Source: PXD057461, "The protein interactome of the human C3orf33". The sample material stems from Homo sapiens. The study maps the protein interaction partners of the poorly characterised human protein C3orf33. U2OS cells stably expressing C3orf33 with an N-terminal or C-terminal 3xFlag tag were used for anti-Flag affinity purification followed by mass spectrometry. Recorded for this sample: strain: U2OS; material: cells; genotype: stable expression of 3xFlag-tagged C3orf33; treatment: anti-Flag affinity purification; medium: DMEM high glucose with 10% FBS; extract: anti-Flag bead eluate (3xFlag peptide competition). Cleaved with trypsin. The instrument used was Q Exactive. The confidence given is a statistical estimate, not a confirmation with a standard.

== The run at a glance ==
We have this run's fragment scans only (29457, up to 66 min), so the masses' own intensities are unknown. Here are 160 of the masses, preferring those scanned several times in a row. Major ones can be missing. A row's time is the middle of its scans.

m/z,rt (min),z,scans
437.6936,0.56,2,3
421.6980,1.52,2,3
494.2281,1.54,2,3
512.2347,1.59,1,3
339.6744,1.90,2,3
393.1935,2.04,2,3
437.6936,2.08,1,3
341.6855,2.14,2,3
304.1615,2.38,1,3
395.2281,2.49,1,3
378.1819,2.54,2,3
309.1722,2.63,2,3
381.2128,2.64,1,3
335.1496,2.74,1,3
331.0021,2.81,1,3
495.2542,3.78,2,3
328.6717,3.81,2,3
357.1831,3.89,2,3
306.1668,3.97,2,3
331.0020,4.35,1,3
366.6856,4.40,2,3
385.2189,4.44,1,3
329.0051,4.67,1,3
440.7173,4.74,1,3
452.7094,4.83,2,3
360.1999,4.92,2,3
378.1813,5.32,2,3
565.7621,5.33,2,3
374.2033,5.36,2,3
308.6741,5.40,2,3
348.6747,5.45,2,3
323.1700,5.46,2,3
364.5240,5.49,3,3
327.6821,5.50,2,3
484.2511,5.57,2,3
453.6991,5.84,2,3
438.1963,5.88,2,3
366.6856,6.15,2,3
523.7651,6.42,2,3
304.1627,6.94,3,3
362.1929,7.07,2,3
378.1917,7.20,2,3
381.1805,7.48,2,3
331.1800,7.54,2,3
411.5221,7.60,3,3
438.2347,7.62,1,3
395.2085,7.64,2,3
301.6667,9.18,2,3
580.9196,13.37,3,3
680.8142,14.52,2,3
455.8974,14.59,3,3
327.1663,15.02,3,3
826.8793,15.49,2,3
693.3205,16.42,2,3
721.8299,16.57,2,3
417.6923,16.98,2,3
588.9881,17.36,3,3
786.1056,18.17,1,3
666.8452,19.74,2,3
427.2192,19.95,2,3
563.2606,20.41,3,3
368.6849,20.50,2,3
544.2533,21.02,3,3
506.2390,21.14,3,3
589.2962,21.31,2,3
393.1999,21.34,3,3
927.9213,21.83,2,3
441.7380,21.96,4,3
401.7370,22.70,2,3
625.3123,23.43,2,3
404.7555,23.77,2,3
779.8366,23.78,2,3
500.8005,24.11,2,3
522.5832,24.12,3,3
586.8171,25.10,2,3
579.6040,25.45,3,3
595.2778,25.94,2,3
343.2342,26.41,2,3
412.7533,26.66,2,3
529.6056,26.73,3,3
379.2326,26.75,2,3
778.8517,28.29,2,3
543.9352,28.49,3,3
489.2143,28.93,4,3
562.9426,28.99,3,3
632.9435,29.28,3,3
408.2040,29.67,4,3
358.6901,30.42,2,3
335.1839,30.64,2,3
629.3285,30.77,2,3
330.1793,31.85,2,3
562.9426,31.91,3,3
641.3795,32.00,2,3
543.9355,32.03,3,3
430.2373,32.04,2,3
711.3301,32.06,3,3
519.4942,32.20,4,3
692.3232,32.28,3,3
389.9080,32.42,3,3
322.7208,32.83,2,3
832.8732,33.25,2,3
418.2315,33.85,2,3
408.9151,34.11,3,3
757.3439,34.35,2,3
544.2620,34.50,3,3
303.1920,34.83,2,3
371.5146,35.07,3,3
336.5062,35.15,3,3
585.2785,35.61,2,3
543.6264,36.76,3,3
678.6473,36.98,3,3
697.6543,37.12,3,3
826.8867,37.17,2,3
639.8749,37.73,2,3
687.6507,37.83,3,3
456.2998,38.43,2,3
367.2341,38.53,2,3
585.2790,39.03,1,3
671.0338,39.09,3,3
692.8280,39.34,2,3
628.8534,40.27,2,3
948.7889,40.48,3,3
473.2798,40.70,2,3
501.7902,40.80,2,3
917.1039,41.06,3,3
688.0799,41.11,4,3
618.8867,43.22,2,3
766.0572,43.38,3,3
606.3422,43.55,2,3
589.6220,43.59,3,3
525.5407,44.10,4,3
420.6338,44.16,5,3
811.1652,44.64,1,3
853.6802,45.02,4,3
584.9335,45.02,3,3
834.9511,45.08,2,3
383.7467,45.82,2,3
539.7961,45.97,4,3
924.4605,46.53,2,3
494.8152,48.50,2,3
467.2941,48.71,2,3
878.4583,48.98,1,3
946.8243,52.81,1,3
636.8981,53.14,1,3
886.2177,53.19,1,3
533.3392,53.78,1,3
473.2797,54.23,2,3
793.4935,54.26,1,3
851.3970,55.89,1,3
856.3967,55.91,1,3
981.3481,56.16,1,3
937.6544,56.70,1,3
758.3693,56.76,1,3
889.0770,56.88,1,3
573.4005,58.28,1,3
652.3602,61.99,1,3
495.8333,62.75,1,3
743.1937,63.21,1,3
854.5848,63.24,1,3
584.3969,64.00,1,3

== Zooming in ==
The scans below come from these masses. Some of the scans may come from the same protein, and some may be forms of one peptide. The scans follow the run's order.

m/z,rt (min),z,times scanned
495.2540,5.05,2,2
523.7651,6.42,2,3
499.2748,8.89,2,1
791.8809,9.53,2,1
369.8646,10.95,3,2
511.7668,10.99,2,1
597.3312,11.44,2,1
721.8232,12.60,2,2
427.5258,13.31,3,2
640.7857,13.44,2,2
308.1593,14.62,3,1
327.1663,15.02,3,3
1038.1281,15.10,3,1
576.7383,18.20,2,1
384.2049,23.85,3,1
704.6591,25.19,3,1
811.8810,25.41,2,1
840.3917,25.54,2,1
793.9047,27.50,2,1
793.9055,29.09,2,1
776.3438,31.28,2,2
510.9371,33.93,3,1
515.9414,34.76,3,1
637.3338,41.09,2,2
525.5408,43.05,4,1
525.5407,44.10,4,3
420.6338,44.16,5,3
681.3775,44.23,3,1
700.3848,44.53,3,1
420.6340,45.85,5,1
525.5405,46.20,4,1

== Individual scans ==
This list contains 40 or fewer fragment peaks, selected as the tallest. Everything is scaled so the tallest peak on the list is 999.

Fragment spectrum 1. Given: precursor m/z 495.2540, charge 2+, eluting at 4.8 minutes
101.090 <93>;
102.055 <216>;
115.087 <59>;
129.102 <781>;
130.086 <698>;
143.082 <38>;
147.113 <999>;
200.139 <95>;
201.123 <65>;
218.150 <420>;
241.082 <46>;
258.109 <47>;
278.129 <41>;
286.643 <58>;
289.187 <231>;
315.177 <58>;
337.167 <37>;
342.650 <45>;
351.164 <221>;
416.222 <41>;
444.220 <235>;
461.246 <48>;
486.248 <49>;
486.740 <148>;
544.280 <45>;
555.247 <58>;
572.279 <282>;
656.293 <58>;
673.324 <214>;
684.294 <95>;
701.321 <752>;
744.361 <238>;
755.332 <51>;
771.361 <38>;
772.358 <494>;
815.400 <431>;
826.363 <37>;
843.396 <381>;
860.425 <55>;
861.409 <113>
Peptide call: RGTEQEAAK [almost certain]
Identified fragments: 102.055 immonium E | 115.087 AA-CO internal | 129.102 y1-H2O | 130.086 y1-NH3 | 143.082 AA internal | 147.113 y1 | 200.139 y2-H2O | 201.123 y2-NH3 | 218.150 y2 | 258.109 EQ internal | 278.129 b5-NH3 2+ | 286.643 b5 2+ | 289.187 y3 | 315.177 b3 | 342.650 b6-NH3 2+ | 351.164 b6 2+ | 416.222 a4 | 444.220 b4 | 486.248 p-H2O 2+ | 486.740 p-NH3 2+ | 544.280 a5 | 555.247 b5-NH3 | 572.279 b5 | 673.324 a6 | 684.294 b6-NH3 | 701.321 b6 | 744.361 a7 | 755.332 b7-NH3 | 772.358 b7 | 815.400 a8 | 826.363 b8-NH3 | 843.396 b8

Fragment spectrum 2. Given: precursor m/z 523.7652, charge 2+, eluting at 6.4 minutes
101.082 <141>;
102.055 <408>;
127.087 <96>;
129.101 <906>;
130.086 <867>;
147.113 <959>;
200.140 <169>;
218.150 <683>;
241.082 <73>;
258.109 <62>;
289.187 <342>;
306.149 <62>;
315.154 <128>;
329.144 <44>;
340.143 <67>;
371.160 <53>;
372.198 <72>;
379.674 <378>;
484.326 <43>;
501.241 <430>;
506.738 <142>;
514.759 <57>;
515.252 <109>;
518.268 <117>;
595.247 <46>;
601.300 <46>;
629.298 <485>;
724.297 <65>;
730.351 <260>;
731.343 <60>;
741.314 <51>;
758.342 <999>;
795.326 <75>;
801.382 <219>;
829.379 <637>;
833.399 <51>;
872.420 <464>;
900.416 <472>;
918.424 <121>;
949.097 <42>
Against scan 1, the neutral mass is about 57.02 Da heavier. Recurring here: scan 1's y1, y2 and y3. Moved by the same mass, divided by the ion's charge: that scan's b3 to 372.198, b4 to 501.241, b5 to 629.298, b5 2+ to 315.154, b6 to 758.342.
Peptide call: [Carbamidomethyl]-RGTEQEAAK [more likely than not]
Identified fragments: 102.055 immonium E | 129.101 y1-H2O | 130.086 y1-NH3 | 147.113 y1 | 200.140 y2-H2O | 218.150 y2 | 258.109 EQ internal | 289.187 y3 | 306.149 b5-H2O 2+ | 315.154 b5 2+ | 329.144 QEA internal | 371.160 b6-NH3 2+ | 372.198 b3 | 379.674 b6 2+ | 501.241 b4 | 514.759 p-H2O 2+ | 515.252 p-NH3 2+ | 601.300 a5 | 629.298 b5 | 730.351 a6 | 741.314 b6-NH3 | 758.342 b6 | 801.382 a7 | 829.379 b7 | 833.399 y8 | 872.420 a8 | 900.416 b8

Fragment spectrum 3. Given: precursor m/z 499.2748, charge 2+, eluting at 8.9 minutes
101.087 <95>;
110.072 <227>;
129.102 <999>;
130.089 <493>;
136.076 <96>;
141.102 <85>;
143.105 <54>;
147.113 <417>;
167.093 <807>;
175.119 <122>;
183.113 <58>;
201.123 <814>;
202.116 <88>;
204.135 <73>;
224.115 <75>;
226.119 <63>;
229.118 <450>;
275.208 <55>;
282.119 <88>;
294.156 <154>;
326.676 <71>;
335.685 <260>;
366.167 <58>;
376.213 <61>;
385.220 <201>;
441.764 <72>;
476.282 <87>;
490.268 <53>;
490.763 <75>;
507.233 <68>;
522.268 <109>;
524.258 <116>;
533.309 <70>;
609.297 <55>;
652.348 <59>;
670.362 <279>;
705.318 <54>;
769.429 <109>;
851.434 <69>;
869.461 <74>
Peptide call: DLVH[Carbamidomethyl]SNKK [highly likely]
Identified fragments: 110.072 immonium H | 129.102 y1-H2O | 147.113 y1 | 201.123 a2 | 229.118 b2 | 275.208 y2 | 282.119 H[Carbamidomethyl]S internal | 294.156 VH[Carbamidomethyl] internal | 326.676 y5-H2O 2+ | 335.685 y5 2+ | 376.213 y6-H2O 2+ | 385.220 y6 2+ | 441.764 y7 2+ | 476.282 y4 | 490.268 p-H2O 2+ | 490.763 p-NH3 2+ | 522.268 b4 | 524.258 H[Carbamidomethyl]SNK internal | 609.297 b5 | 652.348 y5-H2O | 670.362 y5 | 769.429 y6 | 851.434 b7

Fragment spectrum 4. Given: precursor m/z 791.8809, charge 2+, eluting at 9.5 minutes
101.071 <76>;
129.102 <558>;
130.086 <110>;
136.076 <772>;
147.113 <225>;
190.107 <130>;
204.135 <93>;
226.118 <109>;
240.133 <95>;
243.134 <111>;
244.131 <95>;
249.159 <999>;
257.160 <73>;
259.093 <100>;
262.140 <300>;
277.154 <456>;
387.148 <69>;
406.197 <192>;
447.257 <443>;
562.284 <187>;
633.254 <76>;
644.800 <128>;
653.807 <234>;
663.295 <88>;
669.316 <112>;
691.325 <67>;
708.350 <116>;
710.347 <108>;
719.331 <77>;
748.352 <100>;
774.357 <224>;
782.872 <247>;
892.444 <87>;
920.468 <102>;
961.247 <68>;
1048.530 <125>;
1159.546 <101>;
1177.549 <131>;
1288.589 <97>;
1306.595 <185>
Peptide call: YLEEQKTEN[Deamidated]GKDK [almost certain]
Identified fragments: 101.071 immonium Q | 129.102 y1-H2O | 130.086 y1-NH3 | 136.076 immonium Y | 147.113 y1 | 243.134 LE internal | 244.131 y2-H2O | 249.159 a2 | 257.160 QK internal | 259.093 EE internal | 262.140 y2 | 277.154 b2 | 387.148 EEQ internal | 406.197 b3 | 447.257 y4 | 562.284 y5 | 644.800 y11-H2O 2+ | 653.807 y11 2+ | 663.295 b5 | 691.325 y6 | 710.347 y12 2+ | 774.357 b6-NH3 | 782.872 p-H2O 2+ | 892.444 b7 | 920.468 y8 | 1048.530 y9 | 1159.546 y10-H2O | 1288.589 y11-H2O | 1306.595 y11

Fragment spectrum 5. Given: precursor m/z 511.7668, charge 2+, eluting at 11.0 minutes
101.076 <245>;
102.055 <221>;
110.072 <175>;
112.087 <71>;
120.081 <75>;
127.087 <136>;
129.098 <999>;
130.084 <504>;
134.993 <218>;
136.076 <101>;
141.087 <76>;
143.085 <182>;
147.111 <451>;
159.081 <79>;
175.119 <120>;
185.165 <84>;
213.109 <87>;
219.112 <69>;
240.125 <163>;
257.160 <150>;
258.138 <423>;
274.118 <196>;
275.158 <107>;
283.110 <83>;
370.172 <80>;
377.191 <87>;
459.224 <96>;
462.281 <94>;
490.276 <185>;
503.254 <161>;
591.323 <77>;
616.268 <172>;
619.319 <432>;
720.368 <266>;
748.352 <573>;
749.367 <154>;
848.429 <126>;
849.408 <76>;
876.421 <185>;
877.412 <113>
Peptide call: [Carbamidomethyl]-RYLEEQK [about even]
Identified fragments: 102.055 immonium E | 112.087 immonium R-NH3 | 130.084 y1-NH3 | 136.076 immonium Y | 147.111 y1 | 257.160 y2-H2O | 377.191 b2 | 462.281 a3 | 490.276 b3 | 503.254 p-NH3 2+ | 591.323 a4 | 619.319 b4 | 720.368 a5 | 748.352 b5 | 876.421 b6

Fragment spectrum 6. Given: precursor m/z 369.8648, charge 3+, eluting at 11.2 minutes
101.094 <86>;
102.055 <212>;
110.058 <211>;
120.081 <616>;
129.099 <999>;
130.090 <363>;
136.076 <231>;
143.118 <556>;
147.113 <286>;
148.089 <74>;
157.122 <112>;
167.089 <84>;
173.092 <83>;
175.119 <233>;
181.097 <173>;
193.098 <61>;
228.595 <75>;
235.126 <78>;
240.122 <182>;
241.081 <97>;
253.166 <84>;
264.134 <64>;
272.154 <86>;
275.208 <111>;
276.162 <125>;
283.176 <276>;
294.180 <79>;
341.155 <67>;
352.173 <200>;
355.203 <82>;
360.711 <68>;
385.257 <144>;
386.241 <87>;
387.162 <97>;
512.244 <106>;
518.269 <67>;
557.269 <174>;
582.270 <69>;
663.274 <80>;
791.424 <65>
Peptide call: LRD[Carbamidomethyl]DFEKK [less likely] or LRDD[Carbamidomethyl]FEKK [less likely] or [Carbamidomethyl]-LRDDFEKK [less likely]
Identified fragments under the best match: 102.055 immonium E | 120.081 immonium F | 147.113 y1 | 253.166 b2-NH3 | 275.208 y2 | 276.162 y4 2+ | 386.241 y3-H2O | 557.269 b4

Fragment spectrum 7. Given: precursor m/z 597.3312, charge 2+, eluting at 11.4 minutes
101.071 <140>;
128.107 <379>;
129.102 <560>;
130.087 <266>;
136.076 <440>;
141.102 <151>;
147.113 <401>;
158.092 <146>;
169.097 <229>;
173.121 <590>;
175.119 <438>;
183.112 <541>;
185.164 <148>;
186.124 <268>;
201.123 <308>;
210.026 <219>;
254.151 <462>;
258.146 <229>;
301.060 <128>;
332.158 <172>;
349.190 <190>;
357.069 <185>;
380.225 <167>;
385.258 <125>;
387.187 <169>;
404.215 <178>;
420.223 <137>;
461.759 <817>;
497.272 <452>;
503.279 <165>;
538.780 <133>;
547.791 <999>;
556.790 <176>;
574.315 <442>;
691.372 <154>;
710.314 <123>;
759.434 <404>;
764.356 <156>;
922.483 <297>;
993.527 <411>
Peptide call: VTAYK[Carbamidomethyl]AVQEK [highly likely]
Identified fragments: 101.071 immonium Q | 129.102 y1-H2O | 130.087 y1-NH3 | 136.076 immonium Y | 147.113 y1 | 183.112 b2-H2O | 201.123 b2 | 254.151 b3-H2O | 258.146 y2-H2O | 380.225 y6 2+ | 387.187 y3-NH3 | 404.215 y3 | 420.223 AYK[Carbamidomethyl] internal | 461.759 y7 2+ | 497.272 y8 2+ | 503.279 y4 | 547.791 y9 2+ | 574.315 y5 | 691.372 b6 | 759.434 y6 | 922.483 y7 | 993.527 y8

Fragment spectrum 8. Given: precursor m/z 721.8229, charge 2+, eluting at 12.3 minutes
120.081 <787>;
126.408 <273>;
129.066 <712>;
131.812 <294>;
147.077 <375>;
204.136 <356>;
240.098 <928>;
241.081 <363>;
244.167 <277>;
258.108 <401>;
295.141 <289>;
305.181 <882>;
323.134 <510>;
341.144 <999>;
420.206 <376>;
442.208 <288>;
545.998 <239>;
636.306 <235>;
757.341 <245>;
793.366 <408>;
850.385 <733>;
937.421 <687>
Peptide call: unassigned

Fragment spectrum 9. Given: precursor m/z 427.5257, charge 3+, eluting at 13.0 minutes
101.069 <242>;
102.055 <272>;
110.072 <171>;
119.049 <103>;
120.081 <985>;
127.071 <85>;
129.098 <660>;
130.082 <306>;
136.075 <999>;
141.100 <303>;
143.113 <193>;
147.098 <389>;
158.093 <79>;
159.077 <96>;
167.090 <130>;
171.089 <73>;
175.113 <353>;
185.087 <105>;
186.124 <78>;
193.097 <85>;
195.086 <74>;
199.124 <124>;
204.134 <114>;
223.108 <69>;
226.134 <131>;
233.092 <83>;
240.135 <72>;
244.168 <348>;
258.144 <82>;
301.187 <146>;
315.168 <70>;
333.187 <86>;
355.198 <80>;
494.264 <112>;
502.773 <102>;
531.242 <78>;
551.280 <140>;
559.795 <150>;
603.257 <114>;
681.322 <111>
Peptide call: KESE[Carbamidomethyl]FDDEPK [less likely] or K[Carbamidomethyl]ESEFDDEPK [less likely] or [Carbamidomethyl]-KESEFDDEPK [less likely] or KE[Carbamidomethyl]SEFDDEPK [less likely]
Identified fragments under the best match: 102.055 immonium E | 120.081 immonium F | 240.135 b2-H2O | 244.168 y2 | 258.144 b2 | 355.198 y3-H2O | 531.242 b4 | 603.257 y5

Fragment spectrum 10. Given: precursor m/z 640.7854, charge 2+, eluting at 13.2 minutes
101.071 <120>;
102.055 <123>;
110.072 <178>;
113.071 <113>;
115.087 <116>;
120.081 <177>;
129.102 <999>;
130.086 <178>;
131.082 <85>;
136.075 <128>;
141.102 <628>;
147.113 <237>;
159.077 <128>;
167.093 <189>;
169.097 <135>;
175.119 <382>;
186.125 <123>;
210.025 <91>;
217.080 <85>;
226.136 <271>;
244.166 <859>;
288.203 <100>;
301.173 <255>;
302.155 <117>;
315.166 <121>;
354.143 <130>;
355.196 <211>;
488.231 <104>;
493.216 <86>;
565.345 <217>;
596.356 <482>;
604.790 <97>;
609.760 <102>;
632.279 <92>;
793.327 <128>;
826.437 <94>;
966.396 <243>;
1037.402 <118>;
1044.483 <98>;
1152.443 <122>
Peptide call: [Carbamidomethyl]-KESEFDDEPK [less likely] or K[Carbamidomethyl]ESEFDDEPK [less likely]
Identified fragments under the best match: 102.055 immonium E | 120.081 immonium F | 129.102 y1-H2O | 130.086 y1-NH3 | 147.113 y1 | 186.125 b1 | 244.166 y2 | 315.166 b2 | 355.196 y3-H2O | 488.231 y4 | 632.279 p-NH3 2+ | 793.327 b6 | 966.396 y8 | 1037.402 b8

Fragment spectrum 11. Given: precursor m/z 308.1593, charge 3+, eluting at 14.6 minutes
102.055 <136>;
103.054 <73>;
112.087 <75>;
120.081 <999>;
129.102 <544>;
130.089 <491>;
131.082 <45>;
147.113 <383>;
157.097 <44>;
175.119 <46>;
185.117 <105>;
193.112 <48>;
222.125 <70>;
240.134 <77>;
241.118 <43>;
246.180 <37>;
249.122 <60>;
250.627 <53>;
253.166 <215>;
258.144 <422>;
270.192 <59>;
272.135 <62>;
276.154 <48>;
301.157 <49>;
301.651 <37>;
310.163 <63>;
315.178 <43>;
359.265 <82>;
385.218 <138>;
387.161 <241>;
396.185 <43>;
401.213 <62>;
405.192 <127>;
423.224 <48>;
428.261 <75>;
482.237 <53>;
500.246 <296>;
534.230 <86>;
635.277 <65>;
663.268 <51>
Peptide call: LRDDFEK [almost certain]
Identified fragments: 102.055 immonium E | 112.087 immonium R-NH3 | 120.081 immonium F | 129.102 y1-H2O | 130.089 y1-NH3 | 147.113 y1 | 193.112 b3 2+ | 250.627 b4 2+ | 253.166 b2-NH3 | 258.144 y2-H2O | 270.192 b2 | 272.135 RD internal | 276.154 y2 | 385.218 b3 | 387.161 RDD internal | 396.185 y6-H2O 2+ | 405.192 y6 2+ | 423.224 y3 | 482.237 b4-H2O | 500.246 b4 | 534.230 RDDF internal

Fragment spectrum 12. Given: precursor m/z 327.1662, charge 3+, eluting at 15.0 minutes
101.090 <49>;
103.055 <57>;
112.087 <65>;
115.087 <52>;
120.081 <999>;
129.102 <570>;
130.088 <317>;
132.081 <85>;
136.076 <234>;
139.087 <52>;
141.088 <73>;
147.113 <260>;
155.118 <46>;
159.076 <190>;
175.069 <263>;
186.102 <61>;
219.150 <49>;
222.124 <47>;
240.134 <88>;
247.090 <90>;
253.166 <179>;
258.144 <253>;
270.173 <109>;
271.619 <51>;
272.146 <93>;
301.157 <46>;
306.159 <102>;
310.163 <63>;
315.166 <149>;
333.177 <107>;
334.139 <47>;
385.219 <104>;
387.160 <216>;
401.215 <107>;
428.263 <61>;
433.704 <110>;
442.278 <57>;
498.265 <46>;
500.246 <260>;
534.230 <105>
Compared with scan 11, this peptide measures about 57.02 Da heavier. The peaks in common include that scan's b3, b4 and y1. Moved by the same mass, divided by the ion's charge: scan 11's y2 to 333.177, y6 2+ to 433.704.
Peptide call: LRDDFE[Carbamidomethyl]K [highly likely]
Identified fragments: 112.087 immonium R-NH3 | 120.081 immonium F | 129.102 y1-H2O | 130.088 y1-NH3 | 147.113 y1 | 253.166 b2-NH3 | 315.166 y2-H2O | 333.177 y2 | 334.139 FE[Carbamidomethyl] internal | 385.219 b3 | 387.160 RDD internal | 433.704 y6 2+ | 500.246 b4 | 534.230 RDDF internal

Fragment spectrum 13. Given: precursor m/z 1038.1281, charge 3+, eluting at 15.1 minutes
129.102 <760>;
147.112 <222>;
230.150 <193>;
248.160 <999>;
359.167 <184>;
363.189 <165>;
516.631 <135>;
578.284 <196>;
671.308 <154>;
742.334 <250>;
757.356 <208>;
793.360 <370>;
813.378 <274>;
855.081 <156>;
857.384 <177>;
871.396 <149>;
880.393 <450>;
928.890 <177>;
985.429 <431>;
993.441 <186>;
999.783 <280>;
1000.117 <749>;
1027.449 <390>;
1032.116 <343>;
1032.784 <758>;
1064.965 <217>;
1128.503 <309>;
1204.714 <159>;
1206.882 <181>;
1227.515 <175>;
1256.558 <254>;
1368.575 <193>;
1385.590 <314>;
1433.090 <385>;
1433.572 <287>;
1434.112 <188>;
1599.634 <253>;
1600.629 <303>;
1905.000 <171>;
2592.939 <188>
Peptide call: DSRPSQAAGDNQGDEAKEQTFSGGTSQDTK [almost certain]
Identified fragments: 129.102 y1-H2O | 147.112 y1 | 230.150 y2-H2O | 248.160 y2 | 359.167 b3 | 363.189 y3 | 578.284 y5 | 671.308 b6 | 742.334 b7 | 757.356 y14 2+ | 793.360 y8 | 813.378 b8 | 857.384 y16 2+ | 880.393 y9 | 928.890 b18 2+ | 985.429 b10 | 1027.449 y10 | 1032.116 p-H2O 3+ | 1128.503 y11 | 1227.515 b12 | 1256.558 y12 | 1368.575 y13-NH3 | 1385.590 y13 | 1433.090 b28 2+ | 1599.634 b16 | 1600.629 b16 isotope

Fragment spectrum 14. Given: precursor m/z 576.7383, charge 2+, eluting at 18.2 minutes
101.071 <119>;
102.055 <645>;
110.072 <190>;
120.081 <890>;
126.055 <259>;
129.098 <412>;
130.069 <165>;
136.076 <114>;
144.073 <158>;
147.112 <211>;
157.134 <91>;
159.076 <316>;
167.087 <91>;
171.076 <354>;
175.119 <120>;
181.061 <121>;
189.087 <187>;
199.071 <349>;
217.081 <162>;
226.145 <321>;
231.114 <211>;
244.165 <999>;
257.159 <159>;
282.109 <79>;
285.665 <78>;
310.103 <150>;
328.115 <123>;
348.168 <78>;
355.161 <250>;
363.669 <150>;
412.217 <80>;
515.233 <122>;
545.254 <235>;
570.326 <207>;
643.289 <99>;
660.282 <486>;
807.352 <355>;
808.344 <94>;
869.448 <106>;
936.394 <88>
Peptide call: ESEFDDE[Carbamidomethyl]PK [more likely than not]
Identified fragments: 102.055 a1 | 120.081 immonium F | 147.112 y1 | 189.087 a2 | 199.071 b2-H2O | 217.081 b2 | 244.165 y2 | 328.115 b3-H2O | 412.217 y3-H2O | 545.254 y4 | 660.282 y5 | 807.352 y6 | 936.394 y7

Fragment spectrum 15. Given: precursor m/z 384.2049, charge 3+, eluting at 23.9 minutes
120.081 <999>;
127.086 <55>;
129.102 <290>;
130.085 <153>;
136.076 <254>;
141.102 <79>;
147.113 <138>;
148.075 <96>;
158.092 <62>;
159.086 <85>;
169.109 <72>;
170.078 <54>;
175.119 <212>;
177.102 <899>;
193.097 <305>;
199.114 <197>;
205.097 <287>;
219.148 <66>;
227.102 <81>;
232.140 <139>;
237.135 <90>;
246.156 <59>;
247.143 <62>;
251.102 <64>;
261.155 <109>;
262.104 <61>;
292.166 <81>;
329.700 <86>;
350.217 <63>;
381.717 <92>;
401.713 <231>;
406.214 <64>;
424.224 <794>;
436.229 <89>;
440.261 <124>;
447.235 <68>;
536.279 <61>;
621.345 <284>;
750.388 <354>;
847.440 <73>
Peptide call: GFVPEK[Carbamidomethyl]NFR [highly likely]
Identified fragments: 120.081 immonium F | 158.092 y1-NH3 | 175.119 y1 | 177.102 a2 | 205.097 b2 | 219.148 FV-CO internal | 227.102 PE internal | 247.143 FV internal | 424.224 y6 2+ | 436.229 y3 | 447.235 K[Carbamidomethyl]NF internal | 621.345 y4 | 750.388 y5 | 847.440 y6

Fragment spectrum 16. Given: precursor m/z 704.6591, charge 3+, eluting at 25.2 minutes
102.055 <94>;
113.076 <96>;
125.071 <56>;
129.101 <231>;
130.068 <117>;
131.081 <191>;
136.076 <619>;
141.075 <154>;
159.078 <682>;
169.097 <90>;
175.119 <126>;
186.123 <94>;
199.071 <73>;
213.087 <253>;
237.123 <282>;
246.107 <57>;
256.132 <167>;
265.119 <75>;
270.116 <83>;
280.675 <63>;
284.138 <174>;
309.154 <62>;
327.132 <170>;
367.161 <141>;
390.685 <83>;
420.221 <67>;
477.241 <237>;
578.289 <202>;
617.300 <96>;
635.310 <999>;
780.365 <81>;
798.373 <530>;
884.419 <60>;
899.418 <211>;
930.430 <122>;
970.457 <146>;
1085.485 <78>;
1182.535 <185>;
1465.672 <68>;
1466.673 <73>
Peptide call: [Carbamidomethyl]-ASESSKPWPDATYGTGSASR [about even] or ASE[Carbamidomethyl]SSKPWPDATYGTGSASR [less likely]
Identified fragments under the best match: 102.055 immonium E | 131.081 GT-CO internal | 136.076 immonium Y | 159.078 GT internal | 175.119 y1 | 213.087 PD internal | 237.123 TY-CO internal | 246.107 TGS internal | 265.119 TY internal | 284.138 PW internal | 309.154 y7-H2O 2+ | 327.132 b3-H2O | 390.685 y8-H2O 2+ | 420.221 y4 | 477.241 y5 | 578.289 y6 | 617.300 y7-H2O | 635.310 y7 | 780.365 y8-H2O | 798.373 y8 | 884.419 y17 2+ | 899.418 y9 | 930.430 b8 | 970.457 y10 | 1085.485 y11 | 1182.535 y12 | 1465.672 y14 | 1466.673 y14 isotope

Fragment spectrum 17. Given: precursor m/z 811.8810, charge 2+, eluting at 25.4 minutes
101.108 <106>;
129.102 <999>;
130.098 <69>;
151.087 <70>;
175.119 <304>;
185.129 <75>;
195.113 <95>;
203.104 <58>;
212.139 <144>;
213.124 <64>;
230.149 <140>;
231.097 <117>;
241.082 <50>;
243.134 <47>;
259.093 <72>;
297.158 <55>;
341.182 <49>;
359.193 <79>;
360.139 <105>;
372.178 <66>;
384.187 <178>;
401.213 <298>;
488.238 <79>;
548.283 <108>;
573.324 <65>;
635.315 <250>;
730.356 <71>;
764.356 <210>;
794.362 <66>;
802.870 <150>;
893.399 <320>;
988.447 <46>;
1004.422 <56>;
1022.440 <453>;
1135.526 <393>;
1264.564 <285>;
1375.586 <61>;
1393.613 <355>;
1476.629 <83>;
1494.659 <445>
Peptide call: KTEELEEESFPER [almost certain]
Identified fragments: 101.108 a1 | 175.119 y1 | 203.104 TE-CO internal | 212.139 b2-H2O | 213.124 b2-NH3 | 230.149 b2 | 231.097 TE internal | 241.082 EE-H2O internal | 243.134 EL internal | 259.093 EE internal | 341.182 b3-H2O | 359.193 b3 | 360.139 TEE internal | 372.178 EEL internal | 384.187 y3-NH3 | 401.213 y3 | 488.238 b4 | 548.283 y4 | 635.315 y5 | 730.356 b6 | 764.356 y6 | 802.870 p-H2O 2+ | 893.399 y7 | 988.447 b8 | 1004.422 y8-H2O | 1022.440 y8 | 1135.526 y9 | 1264.564 y10 | 1393.613 y11 | 1494.659 y12

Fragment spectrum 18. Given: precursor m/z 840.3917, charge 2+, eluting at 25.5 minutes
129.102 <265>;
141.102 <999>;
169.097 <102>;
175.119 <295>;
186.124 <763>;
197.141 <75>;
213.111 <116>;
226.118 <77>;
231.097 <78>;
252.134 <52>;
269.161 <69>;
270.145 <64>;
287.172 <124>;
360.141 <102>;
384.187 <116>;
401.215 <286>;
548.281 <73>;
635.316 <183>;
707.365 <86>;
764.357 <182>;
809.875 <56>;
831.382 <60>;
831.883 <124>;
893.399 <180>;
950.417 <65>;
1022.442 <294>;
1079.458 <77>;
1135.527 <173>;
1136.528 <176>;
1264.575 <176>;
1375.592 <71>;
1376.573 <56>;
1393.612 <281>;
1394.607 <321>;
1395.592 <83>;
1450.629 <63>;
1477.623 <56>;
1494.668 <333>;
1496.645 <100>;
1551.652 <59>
Against scan 17, this peptide measures about 57.02 Da heavier. Shared peaks include that scan's y5, y6, y7, y8, y9, y10, y11 and y12. Moved by the same mass: scan 17's b2 to 287.172.
Peptide call: [Carbamidomethyl]-KTEELEEESFPER [highly likely]
Identified fragments: 175.119 y1 | 186.124 b1 | 231.097 TE internal | 269.161 b2-H2O | 270.145 b2-NH3 | 287.172 b2 | 360.141 TEE internal | 384.187 y3-NH3 | 401.215 y3 | 548.281 y4 | 635.316 y5 | 764.357 y6 | 831.382 p-H2O 2+ | 831.883 p-NH3 2+ | 893.399 y7 | 1022.442 y8 | 1135.527 y9 | 1136.528 y9 isotope | 1264.575 y10 | 1375.592 y11-H2O | 1393.612 y11 | 1394.607 y11 isotope | 1477.623 y12-NH3 | 1494.668 y12

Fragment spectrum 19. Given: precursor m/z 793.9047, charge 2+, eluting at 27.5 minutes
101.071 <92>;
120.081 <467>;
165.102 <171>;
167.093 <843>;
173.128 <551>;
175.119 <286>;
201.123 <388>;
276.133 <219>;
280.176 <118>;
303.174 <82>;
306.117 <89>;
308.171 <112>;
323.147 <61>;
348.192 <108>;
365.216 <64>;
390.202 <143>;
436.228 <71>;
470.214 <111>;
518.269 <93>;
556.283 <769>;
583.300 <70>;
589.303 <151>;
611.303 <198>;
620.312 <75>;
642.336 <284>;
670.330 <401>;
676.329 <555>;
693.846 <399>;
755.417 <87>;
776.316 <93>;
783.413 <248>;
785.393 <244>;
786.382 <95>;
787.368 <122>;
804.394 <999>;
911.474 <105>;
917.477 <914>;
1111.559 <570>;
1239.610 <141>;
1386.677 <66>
Peptide call: SIFQH[Carbamidomethyl]IQSAQSQR [highly likely]
Identified fragments: 101.071 immonium Q | 120.081 immonium F | 173.128 a2 | 175.119 y1 | 201.123 b2 | 276.133 FQ internal | 280.176 H[Carbamidomethyl]I-CO internal | 303.174 y2 | 308.171 H[Carbamidomethyl]I internal | 323.147 QH[Carbamidomethyl] internal | 348.192 b3 | 436.228 QH[Carbamidomethyl]I internal | 470.214 FQH[Carbamidomethyl] internal | 518.269 y4 | 556.283 y9 2+ | 583.300 IFQH[Carbamidomethyl] internal | 589.303 y5 | 611.303 y10-H2O 2+ | 620.312 y10 2+ | 642.336 a5 | 670.330 b5 | 693.846 y11 2+ | 755.417 a6 | 783.413 b6 | 785.393 p-NH3 2+ | 786.382 y7-H2O | 787.368 y7-NH3 | 804.394 y7 | 911.474 b7 | 917.477 y8 | 1111.559 y9 | 1239.610 y10 | 1386.677 y11

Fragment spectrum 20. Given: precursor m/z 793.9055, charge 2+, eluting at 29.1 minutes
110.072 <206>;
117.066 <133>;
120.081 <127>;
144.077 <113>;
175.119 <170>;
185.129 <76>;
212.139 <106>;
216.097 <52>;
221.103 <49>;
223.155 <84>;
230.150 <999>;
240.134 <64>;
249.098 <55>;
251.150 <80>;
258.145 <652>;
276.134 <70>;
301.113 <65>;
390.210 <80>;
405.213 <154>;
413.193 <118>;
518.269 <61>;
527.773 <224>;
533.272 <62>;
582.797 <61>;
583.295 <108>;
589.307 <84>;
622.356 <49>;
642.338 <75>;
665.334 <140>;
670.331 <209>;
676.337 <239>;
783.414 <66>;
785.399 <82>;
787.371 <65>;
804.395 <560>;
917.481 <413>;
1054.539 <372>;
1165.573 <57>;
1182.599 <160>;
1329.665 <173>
Same precursor as scan 19, but 2 min later. A modification may sit on another residue here, which would move the fragments between the two sites. The peaks in common include scan 19's b5, b6, y1, y4, y5, y7 and y8.
Peptide call: [Carbamidomethyl]-SIFQHIQSAQSQR [more likely than not]
Identified fragments: 110.072 immonium H | 117.066 a1 | 120.081 immonium F | 175.119 y1 | 216.097 QS internal | 223.155 HI-CO internal | 230.150 a2 | 240.134 b2-H2O | 251.150 HI internal | 258.145 b2 | 276.134 FQ internal | 390.210 y3 | 405.213 b3 | 413.193 FQH internal | 518.269 y4 | 527.773 y9 2+ | 533.272 b4 | 582.797 y10-H2O 2+ | 589.307 y5 | 642.338 a5 | 665.334 y11 2+ | 670.331 b5 | 676.337 y6 | 783.414 b6 | 785.399 p-NH3 2+ | 787.371 y7-NH3 | 804.395 y7 | 917.481 y8 | 1054.539 y9 | 1165.573 y10-NH3 | 1182.599 y10 | 1329.665 y11

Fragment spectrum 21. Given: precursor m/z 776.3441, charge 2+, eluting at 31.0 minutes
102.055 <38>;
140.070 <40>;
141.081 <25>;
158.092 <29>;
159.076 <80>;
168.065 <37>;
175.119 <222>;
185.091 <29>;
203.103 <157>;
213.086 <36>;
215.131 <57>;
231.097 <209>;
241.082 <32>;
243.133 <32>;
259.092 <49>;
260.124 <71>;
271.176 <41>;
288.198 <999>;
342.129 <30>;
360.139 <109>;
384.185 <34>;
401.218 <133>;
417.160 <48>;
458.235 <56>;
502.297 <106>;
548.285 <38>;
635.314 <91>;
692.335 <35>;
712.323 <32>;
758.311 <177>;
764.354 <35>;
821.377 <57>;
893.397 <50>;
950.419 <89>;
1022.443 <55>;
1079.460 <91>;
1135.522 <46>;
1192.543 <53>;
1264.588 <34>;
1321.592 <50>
Peptide call: TEELEEE[Carbamidomethyl]SFPER [less likely] or TEELEE[Carbamidomethyl]ESFPER [less likely] or TEELE[Carbamidomethyl]EESFPER [less likely]
Identified fragments under the best match: 102.055 immonium E | 158.092 y1-NH3 | 175.119 y1 | 203.103 a2 | 213.086 b2-H2O | 231.097 b2 | 342.129 b3-H2O | 360.139 b3 | 384.185 y3-NH3 | 401.218 y3 | 548.285 y4 | 635.314 y5 | 821.377 y6 | 950.419 y7 | 1079.460 y8 | 1192.543 y9 | 1321.592 y10

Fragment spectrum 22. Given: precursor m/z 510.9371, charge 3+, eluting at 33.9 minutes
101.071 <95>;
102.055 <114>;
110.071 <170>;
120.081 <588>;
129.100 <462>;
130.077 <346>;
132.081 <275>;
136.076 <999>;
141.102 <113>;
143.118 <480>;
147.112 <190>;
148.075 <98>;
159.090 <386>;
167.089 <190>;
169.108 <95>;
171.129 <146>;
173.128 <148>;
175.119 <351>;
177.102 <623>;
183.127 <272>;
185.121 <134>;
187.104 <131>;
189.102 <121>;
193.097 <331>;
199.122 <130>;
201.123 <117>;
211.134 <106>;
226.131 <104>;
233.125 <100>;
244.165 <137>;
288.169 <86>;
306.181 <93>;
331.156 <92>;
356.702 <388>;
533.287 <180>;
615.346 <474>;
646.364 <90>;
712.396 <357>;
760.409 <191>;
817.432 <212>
Peptide call: WEGLVYAPPGKE[Carbamidomethyl]K [less likely] or WEGLVYAPPGK[Carbamidomethyl]EK [less likely]
Identified fragments under the best match: 102.055 immonium E | 136.076 immonium Y | 147.112 y1 | 159.090 immonium W | 167.089 y2 2+ | 356.702 y6 2+ | 615.346 y5 | 712.396 y6

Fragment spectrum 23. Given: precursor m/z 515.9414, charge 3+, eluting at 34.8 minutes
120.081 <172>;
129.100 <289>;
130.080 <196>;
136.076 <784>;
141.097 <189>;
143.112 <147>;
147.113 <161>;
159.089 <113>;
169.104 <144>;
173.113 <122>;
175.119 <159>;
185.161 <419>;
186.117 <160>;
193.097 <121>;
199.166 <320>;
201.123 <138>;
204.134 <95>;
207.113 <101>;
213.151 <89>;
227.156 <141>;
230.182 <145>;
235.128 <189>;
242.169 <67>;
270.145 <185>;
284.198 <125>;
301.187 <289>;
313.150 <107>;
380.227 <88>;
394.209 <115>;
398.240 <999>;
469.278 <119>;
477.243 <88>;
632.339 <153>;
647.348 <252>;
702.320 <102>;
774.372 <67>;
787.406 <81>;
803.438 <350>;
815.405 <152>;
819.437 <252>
Peptide call: [Carbamidomethyl]-SGKWEGLVYAPPGK [about even] or SGK[Carbamidomethyl]WEGLVYAPPGK [less likely]
Identified fragments under the best match: 136.076 immonium Y | 147.113 y1 | 159.089 immonium W | 204.134 y2 | 301.187 y3 | 313.150 b3-NH3 | 380.227 y4-H2O | 398.240 y4 | 469.278 y5 | 632.339 y6 | 702.320 b6 | 787.406 a7 | 815.405 b7

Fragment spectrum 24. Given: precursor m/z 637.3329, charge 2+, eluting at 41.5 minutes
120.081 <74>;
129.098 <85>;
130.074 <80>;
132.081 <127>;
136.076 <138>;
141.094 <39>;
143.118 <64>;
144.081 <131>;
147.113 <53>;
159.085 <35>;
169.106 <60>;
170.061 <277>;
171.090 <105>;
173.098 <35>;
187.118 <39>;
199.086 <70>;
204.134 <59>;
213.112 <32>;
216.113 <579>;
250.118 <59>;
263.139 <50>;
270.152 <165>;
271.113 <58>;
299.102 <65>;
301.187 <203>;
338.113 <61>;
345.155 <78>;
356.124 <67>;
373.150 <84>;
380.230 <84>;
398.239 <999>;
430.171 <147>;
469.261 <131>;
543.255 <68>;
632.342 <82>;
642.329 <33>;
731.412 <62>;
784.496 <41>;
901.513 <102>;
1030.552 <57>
Peptide call: [Carbamidomethyl]-WEGLVYAPPGK [highly likely]
Identified fragments: 136.076 immonium Y | 147.113 y1 | 204.134 y2 | 216.113 a1 | 263.139 VY internal | 301.187 y3 | 345.155 a2 | 373.150 b2 | 380.230 y4-H2O | 398.239 y4 | 430.171 b3 | 543.255 b4 | 632.342 y6 | 642.329 b5 | 731.412 y7 | 901.513 y9 | 1030.552 y10

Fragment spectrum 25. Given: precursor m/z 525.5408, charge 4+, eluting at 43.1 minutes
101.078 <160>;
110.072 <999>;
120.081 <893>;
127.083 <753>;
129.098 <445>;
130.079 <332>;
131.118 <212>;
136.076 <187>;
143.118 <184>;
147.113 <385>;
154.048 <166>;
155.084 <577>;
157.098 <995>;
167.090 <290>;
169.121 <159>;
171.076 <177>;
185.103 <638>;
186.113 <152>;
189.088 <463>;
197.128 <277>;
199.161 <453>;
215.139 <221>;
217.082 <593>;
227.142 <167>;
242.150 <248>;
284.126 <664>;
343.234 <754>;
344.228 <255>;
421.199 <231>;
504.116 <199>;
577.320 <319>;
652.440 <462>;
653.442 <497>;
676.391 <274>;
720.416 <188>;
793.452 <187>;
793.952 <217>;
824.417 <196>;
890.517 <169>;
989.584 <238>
Peptide call: SPSELFAQHIVTIVHH[Carbamidomethyl]VK [less likely] or SPSELFAQHIVTIVH[Carbamidomethyl]HVK [less likely]
Identified fragments under the best match: 110.072 immonium H | 120.081 immonium F | 147.113 y1 | 157.098 a2 | 577.320 y4 | 676.391 y5 | 793.452 y13 2+ | 793.952 y13 2+ isotope | 890.517 y7 | 989.584 y8

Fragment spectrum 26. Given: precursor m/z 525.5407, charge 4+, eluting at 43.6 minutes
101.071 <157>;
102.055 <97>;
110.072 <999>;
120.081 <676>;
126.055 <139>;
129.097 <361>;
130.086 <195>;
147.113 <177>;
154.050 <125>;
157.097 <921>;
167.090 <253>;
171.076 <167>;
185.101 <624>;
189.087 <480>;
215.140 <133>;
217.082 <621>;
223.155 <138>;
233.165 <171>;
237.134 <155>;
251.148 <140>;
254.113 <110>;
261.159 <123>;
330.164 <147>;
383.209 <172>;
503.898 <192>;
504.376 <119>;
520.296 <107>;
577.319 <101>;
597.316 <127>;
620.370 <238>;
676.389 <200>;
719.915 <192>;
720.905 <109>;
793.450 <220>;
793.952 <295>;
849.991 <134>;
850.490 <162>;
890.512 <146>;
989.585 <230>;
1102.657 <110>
Peptide call: SPSELFAQHIVTIVH[Carbamidomethyl]HVK [less likely] or SPSELFAQHIVTIVHH[Carbamidomethyl]VK [less likely]
Identified fragments under the best match: 101.071 immonium Q | 102.055 immonium E | 110.072 immonium H | 120.081 immonium F | 130.086 y1-NH3 | 147.113 y1 | 157.097 a2 | 189.087 SE-CO internal | 215.140 TI internal | 217.082 SE internal | 223.155 HI-CO internal | 233.165 LF-CO internal | 237.134 HV internal | 251.148 HI internal | 254.113 b3-H2O | 261.159 LF internal | 330.164 SEL internal | 577.319 y4 | 620.370 y10 2+ | 676.389 y5 | 719.915 y12 2+ | 793.450 y13 2+ | 793.952 y13 2+ isotope | 849.991 y14 2+ | 850.490 y14 2+ isotope | 890.512 y7 | 989.585 y8 | 1102.657 y9

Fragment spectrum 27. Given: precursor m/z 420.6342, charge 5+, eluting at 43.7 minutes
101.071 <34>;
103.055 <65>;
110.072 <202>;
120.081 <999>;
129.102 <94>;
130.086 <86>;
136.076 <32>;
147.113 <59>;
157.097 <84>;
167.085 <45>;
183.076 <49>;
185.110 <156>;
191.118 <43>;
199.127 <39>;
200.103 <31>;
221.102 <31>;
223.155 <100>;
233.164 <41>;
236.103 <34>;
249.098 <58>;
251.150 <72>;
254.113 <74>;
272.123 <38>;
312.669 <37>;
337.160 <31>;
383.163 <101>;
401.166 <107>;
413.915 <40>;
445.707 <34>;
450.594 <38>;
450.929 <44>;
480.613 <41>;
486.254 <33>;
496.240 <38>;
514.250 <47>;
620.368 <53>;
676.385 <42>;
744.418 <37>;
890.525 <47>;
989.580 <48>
Peptide call: SPSELFAQHIVTIVH[Carbamidomethyl]HVK [less likely] or SPSELFAQHIVTIVHH[Carbamidomethyl]VK [less likely]
Identified fragments under the best match: 101.071 immonium Q | 110.072 immonium H | 120.081 immonium F | 129.102 y1-H2O | 130.086 y1-NH3 | 147.113 y1 | 157.097 a2 | 200.103 AQ internal | 223.155 HI-CO internal | 251.150 HI internal | 254.113 b3-H2O | 272.123 b3 | 337.160 AQH internal | 401.166 b4 | 413.915 y10 3+ | 486.254 a5 | 496.240 b5-H2O | 514.250 b5 | 620.368 y10 2+ | 676.385 y5 | 890.525 y7 | 989.580 y8

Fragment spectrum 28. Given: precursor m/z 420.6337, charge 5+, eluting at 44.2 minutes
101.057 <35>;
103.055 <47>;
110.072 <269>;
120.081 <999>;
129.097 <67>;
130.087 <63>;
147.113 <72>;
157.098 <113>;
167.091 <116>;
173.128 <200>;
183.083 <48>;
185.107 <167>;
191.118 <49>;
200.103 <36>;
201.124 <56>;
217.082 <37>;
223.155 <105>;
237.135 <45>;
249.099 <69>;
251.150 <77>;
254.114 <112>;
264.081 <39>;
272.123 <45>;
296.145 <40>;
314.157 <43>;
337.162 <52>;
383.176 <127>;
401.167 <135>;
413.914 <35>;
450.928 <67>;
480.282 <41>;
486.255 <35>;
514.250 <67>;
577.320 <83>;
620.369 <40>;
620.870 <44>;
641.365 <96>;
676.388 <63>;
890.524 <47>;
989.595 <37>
Peptide call: SPSELFAQHIVTIVHH[Carbamidomethyl]VK [less likely] or SPSELFAQHIVTIVH[Carbamidomethyl]HVK [less likely]
Identified fragments under the best match: 110.072 immonium H | 120.081 immonium F | 130.087 y1-NH3 | 147.113 y1 | 157.098 a2 | 173.128 VT-CO internal | 200.103 AQ internal | 201.124 VT internal | 217.082 SE internal | 223.155 HI-CO internal | 237.135 VH internal | 251.150 HI internal | 254.114 b3-H2O | 272.123 b3 | 337.162 AQH internal | 401.167 b4 | 413.914 y10 3+ | 480.282 y12 3+ | 486.255 a5 | 514.250 b5 | 577.320 y4 | 620.369 y10 2+ | 620.870 y10 2+ isotope | 676.388 y5 | 890.524 y7 | 989.595 y8

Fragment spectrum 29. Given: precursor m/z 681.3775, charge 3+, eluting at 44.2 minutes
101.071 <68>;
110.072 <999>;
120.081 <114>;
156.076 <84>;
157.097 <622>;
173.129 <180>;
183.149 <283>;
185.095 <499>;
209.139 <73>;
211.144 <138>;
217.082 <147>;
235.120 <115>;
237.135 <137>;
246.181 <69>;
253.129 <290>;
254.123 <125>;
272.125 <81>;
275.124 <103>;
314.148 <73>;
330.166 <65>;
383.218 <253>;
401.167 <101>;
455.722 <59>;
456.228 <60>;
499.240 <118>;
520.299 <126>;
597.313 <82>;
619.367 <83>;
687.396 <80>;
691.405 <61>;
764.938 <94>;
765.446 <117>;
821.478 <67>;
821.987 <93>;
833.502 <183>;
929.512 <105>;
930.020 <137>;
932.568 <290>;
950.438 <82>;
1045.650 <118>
Peptide call: SPSELFAQHIVTIVHHVK [almost certain]
Identified fragments: 101.071 immonium Q | 110.072 immonium H | 120.081 immonium F | 157.097 a2 | 185.095 b2 | 209.139 VH-CO internal | 217.082 SE internal | 237.135 VH internal | 246.181 y2 | 272.125 b3 | 275.124 HH internal | 330.166 SEL internal | 401.167 b4 | 499.240 b9 2+ | 520.299 y4 | 619.367 y5 | 691.405 y12 2+ | 764.938 y13 2+ | 765.446 y13 2+ isotope | 821.478 y14 2+ | 821.987 y14 2+ isotope | 833.502 y7 | 929.512 y16 2+ | 930.020 y16 2+ isotope | 932.568 y8 | 1045.650 y9

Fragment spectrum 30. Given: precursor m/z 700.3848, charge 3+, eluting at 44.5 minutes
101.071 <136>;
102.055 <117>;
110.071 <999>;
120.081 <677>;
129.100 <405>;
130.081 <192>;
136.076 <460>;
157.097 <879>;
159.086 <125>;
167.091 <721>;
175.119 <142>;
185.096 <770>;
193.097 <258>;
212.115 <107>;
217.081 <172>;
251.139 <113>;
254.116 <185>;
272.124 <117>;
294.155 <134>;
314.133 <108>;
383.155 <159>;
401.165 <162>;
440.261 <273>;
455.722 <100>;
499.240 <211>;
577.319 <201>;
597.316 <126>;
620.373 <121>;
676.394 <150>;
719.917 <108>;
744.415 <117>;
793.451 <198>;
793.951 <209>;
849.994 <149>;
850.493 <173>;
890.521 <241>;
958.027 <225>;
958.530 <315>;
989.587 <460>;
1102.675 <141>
Relative to scan 29, the neutral mass is about 57.02 Da heavier. Recurring here: scan 29's b3, b4 and b9 2+. Shifted by that mass: scan 29's y4 to 577.319, y5 to 676.394, y7 to 890.521, y8 to 989.587, y9 to 1102.675.
Peptide call: SPSELFAQHIVTIVHH[Carbamidomethyl]VK [more likely than not]
Identified fragments: 101.071 immonium Q | 102.055 immonium E | 110.071 immonium H | 120.081 immonium F | 157.097 a2 | 217.081 SE internal | 254.116 b3-H2O | 272.124 b3 | 294.155 H[Carbamidomethyl]V internal | 314.133 PSE internal | 383.155 b4-H2O | 401.165 b4 | 440.261 y3 | 499.240 b9 2+ | 577.319 y4 | 620.373 y10 2+ | 676.394 y5 | 719.917 y12 2+ | 793.451 y13 2+ | 793.951 y13 2+ isotope | 849.994 y14 2+ | 850.493 y14 2+ isotope | 890.521 y7 | 958.027 y16 2+ | 958.530 y16 2+ isotope | 989.587 y8 | 1102.675 y9

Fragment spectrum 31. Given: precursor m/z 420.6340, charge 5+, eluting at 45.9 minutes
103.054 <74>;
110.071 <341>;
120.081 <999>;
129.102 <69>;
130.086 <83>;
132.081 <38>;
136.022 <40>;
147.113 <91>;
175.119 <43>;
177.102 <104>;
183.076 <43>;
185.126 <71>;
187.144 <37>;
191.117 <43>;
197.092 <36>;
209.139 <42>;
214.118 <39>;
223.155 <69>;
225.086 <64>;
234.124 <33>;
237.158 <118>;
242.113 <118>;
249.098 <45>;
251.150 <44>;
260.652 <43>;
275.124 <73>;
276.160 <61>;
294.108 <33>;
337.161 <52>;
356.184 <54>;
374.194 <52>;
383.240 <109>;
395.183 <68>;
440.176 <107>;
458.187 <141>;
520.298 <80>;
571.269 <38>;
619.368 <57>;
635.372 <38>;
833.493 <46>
Peptide call: [Carbamidomethyl]-SPSELFAQHIVTIVHHVK [about even]
Identified fragments: 110.071 immonium H | 120.081 immonium F | 129.102 y1-H2O | 130.086 y1-NH3 | 147.113 y1 | 214.118 a2 | 223.155 HI-CO internal | 242.113 b2 | 251.150 HI internal | 260.652 y4 2+ | 275.124 HH internal | 337.161 AQH internal | 374.194 VHH internal | 383.240 y3 | 440.176 b4-H2O | 458.187 b4 | 520.298 y4 | 571.269 b5 | 619.368 y5 | 833.493 y7

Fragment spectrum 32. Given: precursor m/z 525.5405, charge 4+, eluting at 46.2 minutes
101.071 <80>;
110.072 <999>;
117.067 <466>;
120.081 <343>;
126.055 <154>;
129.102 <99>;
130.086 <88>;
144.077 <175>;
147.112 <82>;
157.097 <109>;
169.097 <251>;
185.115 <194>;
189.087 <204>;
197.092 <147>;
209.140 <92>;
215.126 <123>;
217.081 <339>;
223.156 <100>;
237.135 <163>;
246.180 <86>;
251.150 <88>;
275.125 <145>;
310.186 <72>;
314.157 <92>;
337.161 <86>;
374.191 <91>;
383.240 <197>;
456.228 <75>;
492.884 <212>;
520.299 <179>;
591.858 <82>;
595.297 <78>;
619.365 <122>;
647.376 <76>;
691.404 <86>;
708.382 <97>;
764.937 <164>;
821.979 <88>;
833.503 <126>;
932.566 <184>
Compared with scan 29, this peptide measures about 57.02 Da heavier. Recurring here: that scan's y2, y4, y5, y7, y8, y12 2+ and y13 2+.
Peptide call: [Carbamidomethyl]-SPSELFAQHIVTIVHHVK [more likely than not] or SPSE[Carbamidomethyl]LFAQHIVTIVHHVK [less likely]
Identified fragments under the best match: 101.071 immonium Q | 110.072 immonium H | 117.067 a1 | 120.081 immonium F | 129.102 y1-H2O | 130.086 y1-NH3 | 147.112 y1 | 189.087 SE-CO internal | 209.140 VH-CO internal | 217.081 SE internal | 223.156 HI-CO internal | 237.135 VH internal | 246.180 y2 | 251.150 HI internal | 275.125 HH internal | 310.186 y5 2+ | 337.161 AQH internal | 374.191 VHH internal | 383.240 y3 | 520.299 y4 | 591.858 y10 2+ | 619.365 y5 | 647.376 y11-NH3 2+ | 691.404 y12 2+ | 764.937 y13 2+ | 833.503 y7 | 932.566 y8

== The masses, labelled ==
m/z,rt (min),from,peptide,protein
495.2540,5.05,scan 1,RGTEQEAAK,THRAP3
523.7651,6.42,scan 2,[Carbamidomethyl]-RGTEQEAAK (uncertain),"THRAP3, if the peptide is right"
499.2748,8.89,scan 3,DLVH[Carbamidomethyl]SNKK,THRAP3
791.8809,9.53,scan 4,YLEEQKTEN[Deamidated]GKDK,THRAP3
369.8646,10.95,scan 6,LRD[Carbamidomethyl]DFEKK (only a guess),"THRAP3, if the peptide is right"
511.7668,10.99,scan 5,[Carbamidomethyl]-RYLEEQK (uncertain),"THRAP3, if the peptide is right"
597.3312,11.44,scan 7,VTAYK[Carbamidomethyl]AVQEK,THRAP3
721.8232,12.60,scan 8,unlabelled,-
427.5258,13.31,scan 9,KESE[Carbamidomethyl]FDDEPK (only a guess),"THRAP3, if the peptide is right"
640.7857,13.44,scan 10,[Carbamidomethyl]-KESEFDDEPK (only a guess),"THRAP3, if the peptide is right"
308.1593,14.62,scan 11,LRDDFEK,THRAP3
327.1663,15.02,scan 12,LRDDFE[Carbamidomethyl]K,THRAP3
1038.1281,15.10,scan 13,DSRPSQAAGDNQGDEAKEQTFSGGTSQDTK,THRAP3
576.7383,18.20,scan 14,ESEFDDE[Carbamidomethyl]PK (uncertain),"THRAP3, if the peptide is right"
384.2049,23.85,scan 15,GFVPEK[Carbamidomethyl]NFR,THRAP3
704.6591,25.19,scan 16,[Carbamidomethyl]-ASESSKPWPDATYGTGSASR (uncertain),"THRAP3, if the peptide is right"
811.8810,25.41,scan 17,KTEELEEESFPER,THRAP3
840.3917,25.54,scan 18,[Carbamidomethyl]-KTEELEEESFPER,THRAP3
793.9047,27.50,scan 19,SIFQH[Carbamidomethyl]IQSAQSQR,THRAP3
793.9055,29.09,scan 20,[Carbamidomethyl]-SIFQHIQSAQSQR (uncertain),"THRAP3, if the peptide is right"
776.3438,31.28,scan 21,TEELEEE[Carbamidomethyl]SFPER (only a guess),"THRAP3, if the peptide is right"
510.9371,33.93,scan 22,WEGLVYAPPGKE[Carbamidomethyl]K (only a guess),"THRAP3, if the peptide is right"
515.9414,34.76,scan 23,[Carbamidomethyl]-SGKWEGLVYAPPGK (uncertain),"THRAP3, if the peptide is right"
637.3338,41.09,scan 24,[Carbamidomethyl]-WEGLVYAPPGK,THRAP3
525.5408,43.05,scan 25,SPSELFAQHIVTIVHH[Carbamidomethyl]VK (only a guess),"THRAP3, if the peptide is right"
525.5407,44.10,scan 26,SPSELFAQHIVTIVH[Carbamidomethyl]HVK (only a guess),"THRAP3, if the peptide is right"
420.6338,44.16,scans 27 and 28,SPSELFAQHIVTIVHH[Carbamidomethyl]VK (only a guess),"THRAP3, if the peptide is right"
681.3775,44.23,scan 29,SPSELFAQHIVTIVHHVK,THRAP3
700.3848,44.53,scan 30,SPSELFAQHIVTIVHH[Carbamidomethyl]VK (uncertain),"THRAP3, if the peptide is right"
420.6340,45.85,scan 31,[Carbamidomethyl]-SPSELFAQHIVTIVHHVK (only a guess),"THRAP3, if the peptide is right"
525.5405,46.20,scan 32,[Carbamidomethyl]-SPSELFAQHIVTIVHHVK (uncertain),"THRAP3, if the peptide is right"

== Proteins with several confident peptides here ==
- Scans 1, 3, 4, 7, 11, 12, 13, 15, 17, 18, 19, 24 and 29: 11 peptides of Thyroid hormone receptor-associated protein 3 (THRAP3, Q9Y2W1). These scans cover residues 186-215, 348-360, 414-420, 471-481, 486-498, 514-532, 596-603, 609-639 and 660-668 of its 955 residues. Scans 2, 5, 6, 9, 10, 14, 16, 20, 21, 22, 23, 25, 26, 27, 28, 30, 31 and 32 may belong here too.